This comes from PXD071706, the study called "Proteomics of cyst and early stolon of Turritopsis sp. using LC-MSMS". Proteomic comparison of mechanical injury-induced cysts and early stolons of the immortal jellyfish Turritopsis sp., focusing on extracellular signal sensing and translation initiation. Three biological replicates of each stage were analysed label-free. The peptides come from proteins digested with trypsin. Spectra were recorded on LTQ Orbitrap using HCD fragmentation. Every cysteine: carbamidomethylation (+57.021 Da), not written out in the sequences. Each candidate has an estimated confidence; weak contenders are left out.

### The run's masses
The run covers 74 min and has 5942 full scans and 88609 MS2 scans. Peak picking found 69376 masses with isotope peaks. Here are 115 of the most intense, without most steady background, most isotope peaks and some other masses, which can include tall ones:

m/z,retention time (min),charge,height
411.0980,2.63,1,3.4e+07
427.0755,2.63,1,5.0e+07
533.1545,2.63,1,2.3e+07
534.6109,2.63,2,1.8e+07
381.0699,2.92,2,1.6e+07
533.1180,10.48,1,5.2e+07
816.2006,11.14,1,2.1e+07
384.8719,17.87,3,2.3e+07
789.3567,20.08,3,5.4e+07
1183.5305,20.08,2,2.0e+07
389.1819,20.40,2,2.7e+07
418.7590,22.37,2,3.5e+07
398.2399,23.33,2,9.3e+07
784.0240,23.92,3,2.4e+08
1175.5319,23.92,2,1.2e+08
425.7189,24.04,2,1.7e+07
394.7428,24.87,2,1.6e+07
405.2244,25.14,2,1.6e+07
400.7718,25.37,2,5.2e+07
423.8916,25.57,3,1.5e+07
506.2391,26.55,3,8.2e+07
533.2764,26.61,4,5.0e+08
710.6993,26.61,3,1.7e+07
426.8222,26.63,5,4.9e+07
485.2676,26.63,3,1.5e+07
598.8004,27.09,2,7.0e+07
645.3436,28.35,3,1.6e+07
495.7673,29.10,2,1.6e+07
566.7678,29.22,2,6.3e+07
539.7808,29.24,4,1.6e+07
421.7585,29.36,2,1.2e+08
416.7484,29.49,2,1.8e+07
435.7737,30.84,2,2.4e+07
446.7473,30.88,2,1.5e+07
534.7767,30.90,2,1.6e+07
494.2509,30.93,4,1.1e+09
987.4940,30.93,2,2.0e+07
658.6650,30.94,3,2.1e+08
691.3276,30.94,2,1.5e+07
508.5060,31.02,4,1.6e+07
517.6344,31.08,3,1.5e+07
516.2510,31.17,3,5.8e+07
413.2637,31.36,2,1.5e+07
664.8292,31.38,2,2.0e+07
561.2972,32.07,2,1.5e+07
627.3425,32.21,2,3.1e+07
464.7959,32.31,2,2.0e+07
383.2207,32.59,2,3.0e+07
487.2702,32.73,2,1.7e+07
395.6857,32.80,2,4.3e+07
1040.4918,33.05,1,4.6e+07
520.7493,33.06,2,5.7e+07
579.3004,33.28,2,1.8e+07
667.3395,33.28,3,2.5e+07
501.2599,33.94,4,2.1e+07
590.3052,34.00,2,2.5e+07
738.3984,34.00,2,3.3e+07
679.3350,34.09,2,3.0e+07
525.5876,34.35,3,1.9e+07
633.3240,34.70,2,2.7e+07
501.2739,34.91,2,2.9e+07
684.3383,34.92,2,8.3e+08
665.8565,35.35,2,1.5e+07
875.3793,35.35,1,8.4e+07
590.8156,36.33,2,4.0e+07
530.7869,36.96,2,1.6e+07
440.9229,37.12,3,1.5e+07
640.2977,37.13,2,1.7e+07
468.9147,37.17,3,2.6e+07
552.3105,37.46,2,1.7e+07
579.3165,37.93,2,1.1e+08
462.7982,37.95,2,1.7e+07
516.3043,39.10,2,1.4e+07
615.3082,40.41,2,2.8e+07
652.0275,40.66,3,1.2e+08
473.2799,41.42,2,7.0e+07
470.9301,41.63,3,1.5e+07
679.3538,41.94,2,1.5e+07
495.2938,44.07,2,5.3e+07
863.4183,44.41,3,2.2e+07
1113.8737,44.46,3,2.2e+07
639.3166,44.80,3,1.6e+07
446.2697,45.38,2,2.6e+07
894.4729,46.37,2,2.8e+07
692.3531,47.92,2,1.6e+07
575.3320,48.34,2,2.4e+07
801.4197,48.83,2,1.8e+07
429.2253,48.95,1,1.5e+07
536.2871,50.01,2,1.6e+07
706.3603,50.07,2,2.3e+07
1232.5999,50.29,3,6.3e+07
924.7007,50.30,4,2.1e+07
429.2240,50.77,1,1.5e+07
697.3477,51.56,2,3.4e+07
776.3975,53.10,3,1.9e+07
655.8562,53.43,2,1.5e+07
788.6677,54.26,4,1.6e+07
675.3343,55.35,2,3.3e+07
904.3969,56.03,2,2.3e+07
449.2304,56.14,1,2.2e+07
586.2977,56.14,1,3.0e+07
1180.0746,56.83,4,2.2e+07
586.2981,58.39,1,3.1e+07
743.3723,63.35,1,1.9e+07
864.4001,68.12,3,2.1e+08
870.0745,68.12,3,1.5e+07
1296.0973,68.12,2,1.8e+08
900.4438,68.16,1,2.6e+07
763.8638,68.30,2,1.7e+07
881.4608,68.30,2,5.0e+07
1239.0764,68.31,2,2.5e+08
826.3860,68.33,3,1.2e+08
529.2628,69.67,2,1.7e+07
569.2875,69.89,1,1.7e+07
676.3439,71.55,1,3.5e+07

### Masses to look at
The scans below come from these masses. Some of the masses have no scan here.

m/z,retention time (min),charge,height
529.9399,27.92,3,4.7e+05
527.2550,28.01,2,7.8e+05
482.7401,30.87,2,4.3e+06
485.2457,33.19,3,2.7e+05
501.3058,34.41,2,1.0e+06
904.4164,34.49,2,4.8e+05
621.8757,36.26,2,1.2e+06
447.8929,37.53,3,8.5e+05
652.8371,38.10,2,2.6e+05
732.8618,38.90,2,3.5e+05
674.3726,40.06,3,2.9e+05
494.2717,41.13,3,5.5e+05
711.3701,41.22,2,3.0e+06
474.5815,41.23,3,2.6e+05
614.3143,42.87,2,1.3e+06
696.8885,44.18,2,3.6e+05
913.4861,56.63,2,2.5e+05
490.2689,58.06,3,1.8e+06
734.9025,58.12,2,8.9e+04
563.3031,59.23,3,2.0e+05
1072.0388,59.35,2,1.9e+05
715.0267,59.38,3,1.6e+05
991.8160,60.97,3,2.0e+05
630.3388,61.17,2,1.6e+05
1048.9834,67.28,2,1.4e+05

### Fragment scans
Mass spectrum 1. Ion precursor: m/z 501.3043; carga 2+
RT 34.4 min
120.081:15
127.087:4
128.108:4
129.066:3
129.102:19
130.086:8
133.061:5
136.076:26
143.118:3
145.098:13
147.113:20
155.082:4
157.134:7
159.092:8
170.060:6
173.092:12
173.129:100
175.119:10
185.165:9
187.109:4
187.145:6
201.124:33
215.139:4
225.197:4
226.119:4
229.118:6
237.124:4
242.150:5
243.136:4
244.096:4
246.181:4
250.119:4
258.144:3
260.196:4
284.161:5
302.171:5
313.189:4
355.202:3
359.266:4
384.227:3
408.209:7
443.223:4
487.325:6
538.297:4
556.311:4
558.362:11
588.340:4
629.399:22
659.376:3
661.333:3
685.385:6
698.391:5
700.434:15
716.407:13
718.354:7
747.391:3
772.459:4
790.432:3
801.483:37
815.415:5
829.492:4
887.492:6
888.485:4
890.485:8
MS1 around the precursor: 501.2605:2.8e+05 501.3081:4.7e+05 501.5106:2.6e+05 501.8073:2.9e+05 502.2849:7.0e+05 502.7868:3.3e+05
Possible peptides:
1) SITAAAGALVK	99%
Assigned peaks: 147.113: y1+, 246.181: y2+, 359.266: y3+, 487.325: y5+, 558.362: y6+, 629.399: y7+, 700.434: y8+, 801.483: y9+, 201.124: b2+, 302.171: b3+, 129.102: y1-H2O+, 130.086: y1-NH3+, 284.161: b3-H2O+, 355.202: b4-H2O+, 173.129: a2+, 129.066: internal AG, 145.098: internal TA-CO, 155.082: internal TA-H2O, 173.092: internal TA, 187.145: internal IT-CO, 215.139: internal IT, 242.150: internal GAL, 313.189: internal AGAL

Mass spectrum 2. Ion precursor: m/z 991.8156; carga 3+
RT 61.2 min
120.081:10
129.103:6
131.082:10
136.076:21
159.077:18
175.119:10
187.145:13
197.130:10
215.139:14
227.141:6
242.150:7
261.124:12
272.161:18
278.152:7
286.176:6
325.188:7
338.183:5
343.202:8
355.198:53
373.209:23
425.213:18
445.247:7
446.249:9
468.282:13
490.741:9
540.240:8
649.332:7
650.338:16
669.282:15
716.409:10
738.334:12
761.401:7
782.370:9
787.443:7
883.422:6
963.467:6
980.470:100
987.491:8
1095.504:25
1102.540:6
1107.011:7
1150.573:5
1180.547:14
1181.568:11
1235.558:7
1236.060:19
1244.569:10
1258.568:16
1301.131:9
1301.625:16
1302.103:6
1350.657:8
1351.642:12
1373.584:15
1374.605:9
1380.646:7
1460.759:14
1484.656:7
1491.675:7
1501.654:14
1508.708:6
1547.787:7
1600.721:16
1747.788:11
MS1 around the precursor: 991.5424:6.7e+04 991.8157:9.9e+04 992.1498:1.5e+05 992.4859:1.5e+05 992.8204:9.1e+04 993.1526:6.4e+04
Possible peptides:
1) SALTIQFIQSHFVQDYDPTIEDSYR	99%
Assigned peaks: 175.119: y1+, 338.183: y2+, 425.213: y3+, 540.240: y4+, 669.282: y5+, 782.370: y6+, 883.422: y7+, 980.470: y8+, 490.741: y8++, 1095.504: y9+, 1258.568: y10+, 1373.584: y11+, 1501.654: y12+, 1600.721: y13+, 1747.788: y14+, 1107.011: y18++, 1180.547: y19++, 1244.569: y20++, 1301.131: y21++, 1351.642: y22++, 159.077: b2+, 272.161: b3+, 373.209: b4+, 1235.558: y20-H2O++, 1236.060: y20-NH3++, 355.198: b4-H2O+, 468.282: b5-H2O+, 131.082: a2+, 187.145: internal LT-CO, 197.130: internal LT-H2O, 215.139: internal LT, 242.150: internal IQ, 286.176: internal ALT, 120.081: F immonium, 136.076: Y immonium, 1301.625: y21++ iso1

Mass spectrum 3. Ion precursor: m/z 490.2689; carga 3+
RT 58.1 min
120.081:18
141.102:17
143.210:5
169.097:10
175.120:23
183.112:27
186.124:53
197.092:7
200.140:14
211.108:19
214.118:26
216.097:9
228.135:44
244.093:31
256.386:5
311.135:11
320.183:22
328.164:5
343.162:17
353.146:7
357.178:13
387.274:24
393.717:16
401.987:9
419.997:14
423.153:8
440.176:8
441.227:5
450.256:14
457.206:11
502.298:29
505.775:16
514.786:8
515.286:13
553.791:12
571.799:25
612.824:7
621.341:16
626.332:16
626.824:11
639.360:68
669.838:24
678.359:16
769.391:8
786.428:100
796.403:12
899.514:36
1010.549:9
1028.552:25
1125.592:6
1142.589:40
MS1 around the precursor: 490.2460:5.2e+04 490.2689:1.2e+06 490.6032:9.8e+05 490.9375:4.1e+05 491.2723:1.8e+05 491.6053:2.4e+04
Possible peptides:
1) INVNEIFHDLVR	99%
Assigned peaks: 175.120: y1+, 387.274: y3+, 502.298: y4+, 639.360: y5+, 320.183: y5++, 786.428: y6+, 393.717: y6++, 899.514: y7+, 450.256: y7++, 1028.552: y8+, 514.786: y8++, 1142.589: y9+, 571.799: y9++, 621.341: y10++, 678.359: y11++, 228.135: b2+, 769.391: y6-NH3+, 1010.549: y8-H2O+, 505.775: y8-H2O++, 612.824: y10-NH3++, 669.838: y11-NH3++, 211.108: b2-NH3+, 200.140: a2+, 186.124: internal NV-CO, 214.118: internal NV, 216.097: internal NE-CO, 244.093: internal NE, 328.164: internal NVN, 343.162: internal VNE, 357.178: internal NEI, 457.206: internal NVNE, 120.081: F immonium

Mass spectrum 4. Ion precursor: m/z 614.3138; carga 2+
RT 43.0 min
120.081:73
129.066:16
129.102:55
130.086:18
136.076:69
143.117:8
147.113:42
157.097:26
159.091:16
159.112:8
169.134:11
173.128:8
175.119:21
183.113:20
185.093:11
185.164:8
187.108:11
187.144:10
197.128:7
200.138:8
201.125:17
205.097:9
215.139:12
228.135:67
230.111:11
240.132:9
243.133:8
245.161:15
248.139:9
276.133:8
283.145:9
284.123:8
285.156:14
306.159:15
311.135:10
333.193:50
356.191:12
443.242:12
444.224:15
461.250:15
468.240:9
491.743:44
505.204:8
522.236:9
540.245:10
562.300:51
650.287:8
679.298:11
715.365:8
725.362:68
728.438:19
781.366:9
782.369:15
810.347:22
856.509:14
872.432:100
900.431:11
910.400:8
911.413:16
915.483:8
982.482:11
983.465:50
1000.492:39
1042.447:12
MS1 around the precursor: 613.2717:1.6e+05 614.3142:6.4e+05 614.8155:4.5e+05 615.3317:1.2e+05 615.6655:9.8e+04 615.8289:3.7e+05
Possible peptides:
1) AGVQFYTQWK	99%
Assigned peaks: 147.113: y1+, 333.193: y2+, 461.250: y3+, 562.300: y4+, 725.362: y5+, 872.432: y6+, 1000.492: y7+, 129.066: b2+, 228.135: b3+, 356.191: b4+, 129.102: y1-H2O+, 130.086: y1-NH3+, 443.242: y3-H2O+, 444.224: y3-NH3+, 982.482: y7-H2O+, 983.465: y7-NH3+, 491.743: y7-H2O++, 200.138: a3+, 157.097: internal GV, 248.139: internal QF-CO, 276.133: internal QF, 285.156: internal GVQ, 540.245: internal QFYT, 120.081: F immonium, 136.076: Y immonium, 159.091: W immonium

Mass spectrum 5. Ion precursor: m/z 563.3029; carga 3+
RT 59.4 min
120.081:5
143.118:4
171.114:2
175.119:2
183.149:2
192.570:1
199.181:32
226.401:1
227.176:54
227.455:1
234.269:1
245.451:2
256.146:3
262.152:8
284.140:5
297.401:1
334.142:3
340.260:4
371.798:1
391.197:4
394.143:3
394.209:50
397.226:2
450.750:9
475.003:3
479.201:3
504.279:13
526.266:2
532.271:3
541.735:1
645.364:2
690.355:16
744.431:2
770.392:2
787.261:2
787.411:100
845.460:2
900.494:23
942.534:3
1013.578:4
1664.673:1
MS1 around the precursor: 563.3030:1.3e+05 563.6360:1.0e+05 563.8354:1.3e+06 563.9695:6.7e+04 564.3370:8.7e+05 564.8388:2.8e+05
Possible peptides: not identified

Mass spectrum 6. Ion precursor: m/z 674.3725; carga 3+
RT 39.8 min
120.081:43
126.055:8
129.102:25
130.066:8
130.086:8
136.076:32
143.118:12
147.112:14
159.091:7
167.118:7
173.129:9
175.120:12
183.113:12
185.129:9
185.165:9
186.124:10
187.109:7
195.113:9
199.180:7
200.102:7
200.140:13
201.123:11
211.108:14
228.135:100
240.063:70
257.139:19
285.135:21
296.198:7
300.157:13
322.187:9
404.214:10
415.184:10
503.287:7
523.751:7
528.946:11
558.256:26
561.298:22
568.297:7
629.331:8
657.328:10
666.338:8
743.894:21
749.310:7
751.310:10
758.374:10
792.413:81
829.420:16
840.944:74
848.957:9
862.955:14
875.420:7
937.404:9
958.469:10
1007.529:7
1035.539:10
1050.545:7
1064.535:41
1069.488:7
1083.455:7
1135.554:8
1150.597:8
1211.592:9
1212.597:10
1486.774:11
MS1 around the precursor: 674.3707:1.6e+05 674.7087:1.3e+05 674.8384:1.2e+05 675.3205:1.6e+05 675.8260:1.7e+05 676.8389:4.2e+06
Possible peptides: unidentified

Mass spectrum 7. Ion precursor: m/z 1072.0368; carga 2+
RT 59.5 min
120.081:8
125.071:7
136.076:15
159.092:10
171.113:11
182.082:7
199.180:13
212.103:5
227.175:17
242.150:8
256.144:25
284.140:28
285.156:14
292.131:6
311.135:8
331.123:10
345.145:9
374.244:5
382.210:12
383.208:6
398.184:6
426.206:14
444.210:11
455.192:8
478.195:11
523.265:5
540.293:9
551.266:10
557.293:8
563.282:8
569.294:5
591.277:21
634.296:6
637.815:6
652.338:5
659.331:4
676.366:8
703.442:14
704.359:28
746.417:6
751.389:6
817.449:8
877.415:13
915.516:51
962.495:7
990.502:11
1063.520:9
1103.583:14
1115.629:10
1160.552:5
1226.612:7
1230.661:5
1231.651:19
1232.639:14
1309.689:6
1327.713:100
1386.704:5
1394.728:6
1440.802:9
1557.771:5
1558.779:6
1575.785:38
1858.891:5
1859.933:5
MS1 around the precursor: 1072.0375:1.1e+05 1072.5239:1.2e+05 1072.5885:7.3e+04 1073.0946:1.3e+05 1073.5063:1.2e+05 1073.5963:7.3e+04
Possible peptides:
1) VANPWPNVDAHSGVLLQYY	90%
Assigned peaks: 182.082: y1+, 345.145: y2+, 1575.785: y14+, 171.113: b2+, 285.156: b3+, 382.210: b4+, 1557.771: b15+, 455.192: y3-H2O+, 551.266: b5-NH3+, 1063.520: precursor-NH3++, 136.076: Y immonium, 159.092: W immonium, 1558.779: b15+ iso1

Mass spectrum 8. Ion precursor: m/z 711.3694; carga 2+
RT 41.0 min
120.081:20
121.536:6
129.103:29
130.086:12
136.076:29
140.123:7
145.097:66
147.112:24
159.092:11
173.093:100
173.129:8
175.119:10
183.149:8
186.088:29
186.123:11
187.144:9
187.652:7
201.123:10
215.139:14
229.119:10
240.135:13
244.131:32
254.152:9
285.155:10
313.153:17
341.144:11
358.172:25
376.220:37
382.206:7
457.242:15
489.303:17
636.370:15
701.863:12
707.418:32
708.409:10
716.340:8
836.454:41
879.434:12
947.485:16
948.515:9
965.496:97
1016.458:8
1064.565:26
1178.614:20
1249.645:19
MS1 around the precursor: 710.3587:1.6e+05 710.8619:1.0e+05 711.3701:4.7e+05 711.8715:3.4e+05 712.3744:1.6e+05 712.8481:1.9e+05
Possible peptides:
1) TAANVEEAFIGTAK	99%
Assigned peaks: 147.112: y1+, 376.220: y4+, 489.303: y5+, 636.370: y6+, 836.454: y8+, 965.496: y9+, 1064.565: y10+, 1178.614: y11+, 1249.645: y12+, 173.093: b2+, 244.131: b3+, 358.172: b4+, 457.242: b5+, 129.103: y1-H2O+, 130.086: y1-NH3+, 201.123: y2-NH3+, 947.485: y9-H2O+, 341.144: b4-NH3+, 145.097: a2+, 186.088: internal AN, 229.119: internal VE, 285.155: internal ANV, 120.081: F immonium

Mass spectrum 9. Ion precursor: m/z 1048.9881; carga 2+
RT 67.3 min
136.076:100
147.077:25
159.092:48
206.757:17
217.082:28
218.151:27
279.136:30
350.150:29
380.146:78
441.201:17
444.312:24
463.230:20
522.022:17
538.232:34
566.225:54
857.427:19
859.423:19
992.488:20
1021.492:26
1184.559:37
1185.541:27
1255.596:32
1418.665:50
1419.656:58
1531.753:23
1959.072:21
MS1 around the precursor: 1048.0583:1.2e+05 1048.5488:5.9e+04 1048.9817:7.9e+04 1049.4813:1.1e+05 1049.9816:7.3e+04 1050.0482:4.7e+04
Possible peptides: no peptide assigned

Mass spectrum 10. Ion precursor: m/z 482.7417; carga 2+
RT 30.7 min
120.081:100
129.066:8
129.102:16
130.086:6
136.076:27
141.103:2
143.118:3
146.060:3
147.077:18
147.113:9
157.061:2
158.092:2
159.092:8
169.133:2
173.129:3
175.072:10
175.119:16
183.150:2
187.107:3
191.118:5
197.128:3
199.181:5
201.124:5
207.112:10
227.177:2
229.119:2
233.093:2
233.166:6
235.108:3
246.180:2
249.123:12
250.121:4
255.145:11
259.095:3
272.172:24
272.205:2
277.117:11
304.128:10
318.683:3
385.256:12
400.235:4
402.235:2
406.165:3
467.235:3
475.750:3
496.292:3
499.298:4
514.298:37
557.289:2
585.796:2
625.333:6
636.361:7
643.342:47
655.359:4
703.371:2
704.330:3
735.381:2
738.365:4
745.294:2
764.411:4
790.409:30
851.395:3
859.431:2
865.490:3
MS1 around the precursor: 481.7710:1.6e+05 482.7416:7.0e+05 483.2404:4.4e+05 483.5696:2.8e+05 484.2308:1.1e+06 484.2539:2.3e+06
Possible peptides: unidentified

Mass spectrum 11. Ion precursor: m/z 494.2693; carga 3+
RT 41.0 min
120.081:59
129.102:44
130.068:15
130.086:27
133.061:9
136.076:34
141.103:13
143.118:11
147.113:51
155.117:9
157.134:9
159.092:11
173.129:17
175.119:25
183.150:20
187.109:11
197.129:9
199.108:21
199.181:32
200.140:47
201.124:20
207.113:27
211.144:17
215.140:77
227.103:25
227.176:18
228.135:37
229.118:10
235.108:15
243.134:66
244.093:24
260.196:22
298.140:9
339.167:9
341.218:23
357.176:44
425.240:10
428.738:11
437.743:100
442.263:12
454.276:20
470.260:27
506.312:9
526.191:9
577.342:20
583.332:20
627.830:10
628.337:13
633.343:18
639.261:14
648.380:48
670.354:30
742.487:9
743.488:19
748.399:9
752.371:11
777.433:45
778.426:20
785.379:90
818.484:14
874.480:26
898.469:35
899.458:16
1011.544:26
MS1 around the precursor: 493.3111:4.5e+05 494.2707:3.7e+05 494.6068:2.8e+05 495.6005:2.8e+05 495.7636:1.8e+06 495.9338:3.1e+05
Possible peptides:
1) LENLLIDSEGHIK	90%
Assigned peaks: 147.113: y1+, 260.196: y2+, 454.276: y4+, 670.354: y6+, 785.379: y7+, 898.469: y8+, 1011.544: y9+, 243.134: b2+, 357.176: b3+, 470.260: b4+, 129.102: y1-H2O+, 130.086: y1-NH3+, 339.167: b3-H2O+, 215.140: a2+, 442.263: a4+, 341.218: internal NLL

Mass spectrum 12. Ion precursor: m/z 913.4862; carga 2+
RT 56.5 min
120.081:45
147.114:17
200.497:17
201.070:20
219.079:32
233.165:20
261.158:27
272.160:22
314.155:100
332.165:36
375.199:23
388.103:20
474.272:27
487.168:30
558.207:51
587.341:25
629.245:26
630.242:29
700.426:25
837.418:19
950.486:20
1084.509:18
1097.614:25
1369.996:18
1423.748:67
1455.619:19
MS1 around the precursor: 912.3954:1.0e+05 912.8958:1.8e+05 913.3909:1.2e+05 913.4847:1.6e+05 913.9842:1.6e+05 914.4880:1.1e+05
Possible peptides:
1) MSLAPTQSFYLIVNNK	99%
Assigned peaks: 147.114: y1+, 261.158: y2+, 375.199: y3+, 474.272: y4+, 587.341: y5+, 700.426: y6+, 1097.614: y9+, 1423.748: y12+, 219.079: b2+, 332.165: b3+, 201.070: b2-H2O+, 314.155: b3-H2O+, 272.160: internal SLA, 120.081: F immonium

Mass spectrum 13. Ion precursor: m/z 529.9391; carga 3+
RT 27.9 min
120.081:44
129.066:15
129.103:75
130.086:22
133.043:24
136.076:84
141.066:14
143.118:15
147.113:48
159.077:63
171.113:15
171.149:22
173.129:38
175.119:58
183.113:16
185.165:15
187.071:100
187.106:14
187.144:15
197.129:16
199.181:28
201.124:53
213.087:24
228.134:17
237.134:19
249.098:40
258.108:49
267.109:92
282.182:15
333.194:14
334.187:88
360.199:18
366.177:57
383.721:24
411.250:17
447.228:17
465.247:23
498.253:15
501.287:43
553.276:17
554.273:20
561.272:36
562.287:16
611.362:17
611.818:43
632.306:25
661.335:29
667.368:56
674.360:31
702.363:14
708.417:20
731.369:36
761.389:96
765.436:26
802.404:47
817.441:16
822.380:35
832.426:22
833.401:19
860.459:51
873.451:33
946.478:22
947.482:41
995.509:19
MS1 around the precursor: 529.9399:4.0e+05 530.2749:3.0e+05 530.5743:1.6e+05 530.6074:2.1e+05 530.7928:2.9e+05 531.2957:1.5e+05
Possible peptides:
1) [Acetyl]-SHVVQNDVHGLGQR	99%
Assigned peaks: 175.119: y1+, 360.199: y3+, 667.368: y6+, 334.187: y6++, 383.721: y7++, 995.509: y9+, 498.253: y9++, 562.287: y10++, 611.818: y11++, 267.109: b2+, 366.177: b3+, 465.247: b4+, 822.380: b7+, 553.276: y10-H2O++, 249.098: b2-H2O+, 228.134: internal GLG

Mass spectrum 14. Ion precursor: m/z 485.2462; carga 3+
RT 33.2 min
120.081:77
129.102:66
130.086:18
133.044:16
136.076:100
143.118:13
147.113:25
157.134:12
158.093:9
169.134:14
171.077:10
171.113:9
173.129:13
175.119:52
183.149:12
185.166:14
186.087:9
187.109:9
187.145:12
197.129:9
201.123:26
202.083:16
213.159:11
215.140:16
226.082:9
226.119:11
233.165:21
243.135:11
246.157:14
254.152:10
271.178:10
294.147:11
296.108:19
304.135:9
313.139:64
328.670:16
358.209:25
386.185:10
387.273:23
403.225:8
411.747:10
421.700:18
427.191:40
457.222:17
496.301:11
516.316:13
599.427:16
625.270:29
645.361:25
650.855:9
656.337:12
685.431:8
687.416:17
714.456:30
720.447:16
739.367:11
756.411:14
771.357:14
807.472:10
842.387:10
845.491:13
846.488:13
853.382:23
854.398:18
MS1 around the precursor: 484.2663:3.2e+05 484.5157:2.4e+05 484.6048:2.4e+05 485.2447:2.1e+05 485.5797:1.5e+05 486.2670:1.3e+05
Possible peptides:
1) QGLELAADCHLAR	99%
Assigned peaks: 175.119: y1+, 246.157: y2+, 496.301: y4+, 656.337: y5+, 328.670: y5++, 771.357: y6+, 386.185: y6++, 842.387: y7+, 421.700: y7++, 457.222: y8++, 186.087: b2+, 158.093: a2+, 271.178: a3+, 133.044: C(cam) immonium

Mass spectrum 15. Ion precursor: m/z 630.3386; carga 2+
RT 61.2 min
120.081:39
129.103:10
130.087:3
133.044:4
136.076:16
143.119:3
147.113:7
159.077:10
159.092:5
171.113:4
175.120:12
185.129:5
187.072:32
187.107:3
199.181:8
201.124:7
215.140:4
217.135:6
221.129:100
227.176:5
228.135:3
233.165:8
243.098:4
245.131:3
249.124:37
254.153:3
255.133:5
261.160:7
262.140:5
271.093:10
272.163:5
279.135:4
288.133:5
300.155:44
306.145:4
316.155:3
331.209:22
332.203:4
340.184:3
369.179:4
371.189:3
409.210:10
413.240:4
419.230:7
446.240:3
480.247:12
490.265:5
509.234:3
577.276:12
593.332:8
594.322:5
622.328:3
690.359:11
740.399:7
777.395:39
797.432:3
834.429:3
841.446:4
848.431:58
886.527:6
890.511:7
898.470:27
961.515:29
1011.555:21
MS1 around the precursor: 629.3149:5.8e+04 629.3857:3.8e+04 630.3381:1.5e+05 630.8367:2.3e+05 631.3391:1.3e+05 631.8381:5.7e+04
Possible peptides:
1) TFIGTFLAFDK	99%
Assigned peaks: 147.113: y1+, 262.140: y2+, 409.210: y3+, 480.247: y4+, 593.332: y5+, 740.399: y6+, 841.446: y7+, 898.470: y8+, 1011.555: y9+, 249.124: b2+, 419.230: b4+, 129.103: y1-H2O+, 130.087: y1-NH3+, 221.129: a2+, 254.153: internal IGT-H2O, 272.163: internal IGT, 288.133: internal GTF-H2O, 306.145: internal GTF, 120.081: F immonium

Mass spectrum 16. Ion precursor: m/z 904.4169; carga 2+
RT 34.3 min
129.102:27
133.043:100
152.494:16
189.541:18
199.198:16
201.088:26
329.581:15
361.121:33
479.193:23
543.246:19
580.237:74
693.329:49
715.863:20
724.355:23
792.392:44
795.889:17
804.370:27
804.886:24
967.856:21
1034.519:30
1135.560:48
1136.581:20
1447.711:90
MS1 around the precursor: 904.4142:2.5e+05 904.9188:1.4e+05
Possible peptides:
1) AECPSQTEIVLTGCDK	99%
Assigned peaks: 479.193: y4+, 580.237: y5+, 693.329: y6+, 792.392: y7+, 1034.519: y9+, 1135.560: y10+, 1447.711: y13+, 724.355: y13++, 804.370: y14++, 201.088: b2+, 361.121: b3+, 129.102: y1-H2O+, 133.043: C(cam) immonium

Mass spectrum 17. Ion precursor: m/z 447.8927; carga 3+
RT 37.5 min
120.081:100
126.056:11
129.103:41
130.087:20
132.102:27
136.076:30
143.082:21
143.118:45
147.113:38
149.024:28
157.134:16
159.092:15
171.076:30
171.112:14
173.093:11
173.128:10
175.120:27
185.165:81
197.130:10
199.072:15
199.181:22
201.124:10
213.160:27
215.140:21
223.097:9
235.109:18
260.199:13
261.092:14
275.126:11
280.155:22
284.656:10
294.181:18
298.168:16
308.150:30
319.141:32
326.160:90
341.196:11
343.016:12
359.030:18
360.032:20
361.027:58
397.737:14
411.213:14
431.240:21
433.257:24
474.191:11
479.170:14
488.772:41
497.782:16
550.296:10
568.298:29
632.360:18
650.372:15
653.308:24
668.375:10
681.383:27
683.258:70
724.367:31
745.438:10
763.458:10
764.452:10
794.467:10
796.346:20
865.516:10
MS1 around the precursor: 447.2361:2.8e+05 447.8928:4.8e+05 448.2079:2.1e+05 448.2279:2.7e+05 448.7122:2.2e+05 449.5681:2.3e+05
Possible peptides:
1) ESMEALIHHFK	99%
Assigned peaks: 147.113: y1+, 294.181: y2+, 431.240: y3+, 568.298: y4+, 284.656: y4++, 681.383: y5+, 341.196: y5++, 794.467: y6+, 397.737: y6++, 433.257: y7++, 497.782: y8++, 129.103: y1-H2O+, 130.087: y1-NH3+, 488.772: y8-H2O++, 199.072: b2-H2O+, 120.081: F immonium

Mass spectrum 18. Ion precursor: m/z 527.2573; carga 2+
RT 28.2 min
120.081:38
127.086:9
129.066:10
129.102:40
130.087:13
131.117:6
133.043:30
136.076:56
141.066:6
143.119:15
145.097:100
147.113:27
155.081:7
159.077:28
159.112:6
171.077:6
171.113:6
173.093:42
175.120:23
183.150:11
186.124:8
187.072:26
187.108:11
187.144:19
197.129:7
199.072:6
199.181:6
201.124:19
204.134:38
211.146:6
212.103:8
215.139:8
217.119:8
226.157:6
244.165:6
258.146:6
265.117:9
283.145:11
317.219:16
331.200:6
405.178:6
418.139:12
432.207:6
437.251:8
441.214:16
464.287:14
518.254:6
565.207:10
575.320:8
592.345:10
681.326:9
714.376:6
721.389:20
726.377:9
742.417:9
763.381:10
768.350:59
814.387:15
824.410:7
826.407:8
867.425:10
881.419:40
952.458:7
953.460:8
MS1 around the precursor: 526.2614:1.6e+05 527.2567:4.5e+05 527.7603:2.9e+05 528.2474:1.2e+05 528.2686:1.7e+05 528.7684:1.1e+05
Possible peptides:
1) TACEQFLGK	99%
Assigned peaks: 147.113: y1+, 204.134: y2+, 317.219: y3+, 464.287: y4+, 592.345: y5+, 721.389: y6+, 881.419: y7+, 441.214: y7++, 952.458: y8+, 173.093: b2+, 129.102: y1-H2O+, 130.087: y1-NH3+, 186.124: y2-H2O+, 187.108: y2-NH3+, 575.320: y5-NH3+, 432.207: y7-H2O++, 155.081: b2-H2O+, 145.097: a2+, 518.254: precursor-H2O++, 143.119: internal LG-CO, 171.113: internal LG, 405.178: internal EQF, 418.139: internal CEQ, 565.207: internal CEQF, 120.081: F immonium, 133.043: C(cam) immonium, 953.460: y8+ iso1

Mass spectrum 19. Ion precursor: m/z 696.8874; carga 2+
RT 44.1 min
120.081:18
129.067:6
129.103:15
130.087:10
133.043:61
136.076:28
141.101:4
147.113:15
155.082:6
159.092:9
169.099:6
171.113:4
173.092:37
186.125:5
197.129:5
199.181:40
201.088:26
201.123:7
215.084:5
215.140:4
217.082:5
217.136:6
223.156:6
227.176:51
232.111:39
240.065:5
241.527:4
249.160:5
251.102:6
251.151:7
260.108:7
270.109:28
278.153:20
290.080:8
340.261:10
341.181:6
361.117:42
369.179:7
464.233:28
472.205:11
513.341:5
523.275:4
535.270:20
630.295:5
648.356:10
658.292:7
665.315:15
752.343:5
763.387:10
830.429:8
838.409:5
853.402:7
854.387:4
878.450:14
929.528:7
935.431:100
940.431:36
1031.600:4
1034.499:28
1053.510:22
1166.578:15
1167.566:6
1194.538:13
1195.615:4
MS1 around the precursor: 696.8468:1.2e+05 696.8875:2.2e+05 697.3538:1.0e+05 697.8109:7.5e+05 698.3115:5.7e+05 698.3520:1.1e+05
Possible peptides:
1) LLIISTSPYEEK	98%
Assigned peaks: 147.113: y1+, 665.315: y5+, 752.343: y6+, 853.402: y7+, 940.431: y8+, 1053.510: y9+, 1166.578: y10+, 227.176: b2+, 340.261: b3+, 129.103: y1-H2O+, 130.087: y1-NH3+, 199.181: a2+, 136.076: Y immonium
Further peaks fit a co-eluting peptide: AECVGDDIAWMK (2+, m/z 697.81): 201.088: b2+, 278.153: y2+, 361.117: b3+, 464.233: y3+, 535.270: y4+, 648.356: y5+, 763.387: y6+, 935.431: y8+, 1034.499: y9+

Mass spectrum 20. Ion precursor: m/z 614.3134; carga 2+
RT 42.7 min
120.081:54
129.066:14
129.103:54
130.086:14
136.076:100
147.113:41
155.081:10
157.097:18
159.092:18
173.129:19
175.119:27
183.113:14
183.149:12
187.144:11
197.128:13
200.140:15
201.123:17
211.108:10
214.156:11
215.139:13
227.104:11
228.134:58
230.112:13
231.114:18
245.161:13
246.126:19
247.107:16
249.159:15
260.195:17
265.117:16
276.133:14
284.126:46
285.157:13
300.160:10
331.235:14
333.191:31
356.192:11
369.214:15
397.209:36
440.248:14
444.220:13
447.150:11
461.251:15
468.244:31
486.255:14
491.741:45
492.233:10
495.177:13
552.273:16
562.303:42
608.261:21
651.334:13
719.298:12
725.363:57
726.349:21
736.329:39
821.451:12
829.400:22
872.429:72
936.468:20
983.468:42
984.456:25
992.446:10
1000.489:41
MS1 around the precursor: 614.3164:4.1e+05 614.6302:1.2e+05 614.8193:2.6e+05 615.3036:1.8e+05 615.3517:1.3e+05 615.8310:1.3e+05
Same precursor as scan 4 and at about the same time. Shared peaks include that scan's b4+, y1+, y2+, y3+, y4+, y5+, y6+ and y7+.
Possible peptides:
1) AGVQFYTQWK	99%
Assigned peaks: 147.113: y1+, 333.191: y2+, 461.251: y3+, 562.303: y4+, 725.363: y5+, 872.429: y6+, 1000.489: y7+, 129.066: b2+, 228.134: b3+, 356.192: b4+, 129.103: y1-H2O+, 130.086: y1-NH3+, 444.220: y3-NH3+, 983.468: y7-NH3+, 491.741: y7-H2O++, 492.233: y7-NH3++, 200.140: a3+, 157.097: internal GV, 230.112: internal TQ, 247.107: internal YT-H2O, 265.117: internal YT, 276.133: internal QF, 285.157: internal GVQ, 120.081: F immonium, 136.076: Y immonium, 159.092: W immonium

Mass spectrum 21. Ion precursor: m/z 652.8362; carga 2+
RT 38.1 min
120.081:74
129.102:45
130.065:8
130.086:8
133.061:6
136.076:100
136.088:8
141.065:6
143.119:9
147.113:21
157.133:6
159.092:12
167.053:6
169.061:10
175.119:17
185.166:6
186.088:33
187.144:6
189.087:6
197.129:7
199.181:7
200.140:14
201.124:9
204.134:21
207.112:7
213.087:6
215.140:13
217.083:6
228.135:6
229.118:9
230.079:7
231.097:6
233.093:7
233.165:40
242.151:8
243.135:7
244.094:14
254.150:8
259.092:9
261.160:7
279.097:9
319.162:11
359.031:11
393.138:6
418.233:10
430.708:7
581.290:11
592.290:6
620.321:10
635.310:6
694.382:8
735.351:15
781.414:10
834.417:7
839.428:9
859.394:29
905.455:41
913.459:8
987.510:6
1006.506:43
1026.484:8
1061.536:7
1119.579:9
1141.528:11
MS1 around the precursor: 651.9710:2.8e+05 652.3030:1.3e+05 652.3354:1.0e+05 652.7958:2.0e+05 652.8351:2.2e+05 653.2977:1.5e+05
Possible peptides:
1) ANITGLDACITR	99%
Assigned peaks: 175.119: y1+, 620.321: y5+, 735.351: y6+, 905.455: y8+, 1006.506: y9+, 1119.579: y10+, 186.088: b2+, 169.061: b2-NH3+

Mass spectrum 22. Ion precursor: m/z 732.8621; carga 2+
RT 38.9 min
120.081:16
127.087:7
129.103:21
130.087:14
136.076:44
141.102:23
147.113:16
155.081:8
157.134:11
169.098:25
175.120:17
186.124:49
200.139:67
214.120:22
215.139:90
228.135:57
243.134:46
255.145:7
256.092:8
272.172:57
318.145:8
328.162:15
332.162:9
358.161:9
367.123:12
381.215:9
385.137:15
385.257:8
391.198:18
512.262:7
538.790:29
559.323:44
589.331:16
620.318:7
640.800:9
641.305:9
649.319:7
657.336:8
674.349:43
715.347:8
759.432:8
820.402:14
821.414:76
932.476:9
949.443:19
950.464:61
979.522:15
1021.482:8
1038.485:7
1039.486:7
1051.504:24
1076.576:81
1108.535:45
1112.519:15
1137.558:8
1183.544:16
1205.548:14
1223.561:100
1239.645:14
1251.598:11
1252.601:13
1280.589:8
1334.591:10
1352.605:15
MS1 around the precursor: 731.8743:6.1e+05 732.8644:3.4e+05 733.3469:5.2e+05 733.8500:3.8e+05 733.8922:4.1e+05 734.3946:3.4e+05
Possible peptides:
1) NVNVQNFHMSFK	90%
Assigned peaks: 147.113: y1+, 381.215: y3+, 512.262: y4+, 649.319: y5+, 1038.485: y8+, 1137.558: y9+, 1251.598: y10+, 214.120: b2+, 328.162: b3+, 129.103: y1-H2O+, 130.087: y1-NH3+, 186.124: a2+, 120.081: F immonium, 1039.486: y8+ iso1, 1252.601: y10+ iso1

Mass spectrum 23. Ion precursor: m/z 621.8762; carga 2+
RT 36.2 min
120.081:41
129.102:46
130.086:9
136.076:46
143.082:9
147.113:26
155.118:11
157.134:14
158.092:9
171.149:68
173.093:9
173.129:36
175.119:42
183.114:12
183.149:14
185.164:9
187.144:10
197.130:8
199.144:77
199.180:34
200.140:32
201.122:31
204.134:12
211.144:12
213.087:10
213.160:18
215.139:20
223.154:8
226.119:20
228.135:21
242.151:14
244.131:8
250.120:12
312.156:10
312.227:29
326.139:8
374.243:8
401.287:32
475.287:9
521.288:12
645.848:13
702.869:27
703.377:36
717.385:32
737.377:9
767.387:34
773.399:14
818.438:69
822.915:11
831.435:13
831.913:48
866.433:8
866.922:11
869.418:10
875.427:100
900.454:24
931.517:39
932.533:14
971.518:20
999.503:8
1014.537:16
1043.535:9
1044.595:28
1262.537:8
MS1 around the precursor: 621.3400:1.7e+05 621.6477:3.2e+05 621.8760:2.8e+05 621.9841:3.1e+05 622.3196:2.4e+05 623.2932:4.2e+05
Possible peptides:
1) VVIITGANTGIGK	99%
Assigned peaks: 147.113: y1+, 204.134: y2+, 374.243: y4+, 475.287: y5+, 717.385: y8+, 818.438: y9+, 931.517: y10+, 1044.595: y11+, 199.144: b2+, 312.227: b3+, 129.102: y1-H2O+, 130.086: y1-NH3+, 171.149: a2+, 228.135: internal GIG

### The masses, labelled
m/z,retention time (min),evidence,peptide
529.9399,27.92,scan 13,[Acetyl]-SHVVQNDVHGLGQR
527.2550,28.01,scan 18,TACEQFLGK
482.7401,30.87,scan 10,unknown
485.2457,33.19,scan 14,QGLELAADCHLAR
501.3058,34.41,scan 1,SITAAAGALVK
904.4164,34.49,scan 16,AECPSQTEIVLTGCDK
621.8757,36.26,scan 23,VVIITGANTGIGK
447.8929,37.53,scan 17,ESMEALIHHFK
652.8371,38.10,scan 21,ANITGLDACITR
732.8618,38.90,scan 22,NVNVQNFHMSFK
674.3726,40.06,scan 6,unknown
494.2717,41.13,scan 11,LENLLIDSEGHIK
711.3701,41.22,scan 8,TAANVEEAFIGTAK
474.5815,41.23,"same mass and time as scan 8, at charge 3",TAANVEEAFIGTAK
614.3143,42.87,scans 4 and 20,AGVQFYTQWK
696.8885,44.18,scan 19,LLIISTSPYEEK
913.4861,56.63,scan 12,MSLAPTQSFYLIVNNK
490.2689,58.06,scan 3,INVNEIFHDLVR
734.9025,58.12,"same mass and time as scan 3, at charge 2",INVNEIFHDLVR
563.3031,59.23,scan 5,unknown
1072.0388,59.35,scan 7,VANPWPNVDAHSGVLLQYY
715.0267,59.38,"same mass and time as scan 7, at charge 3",VANPWPNVDAHSGVLLQYY
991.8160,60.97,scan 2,SALTIQFIQSHFVQDYDPTIEDSYR
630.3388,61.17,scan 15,TFIGTFLAFDK
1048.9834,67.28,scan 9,unknown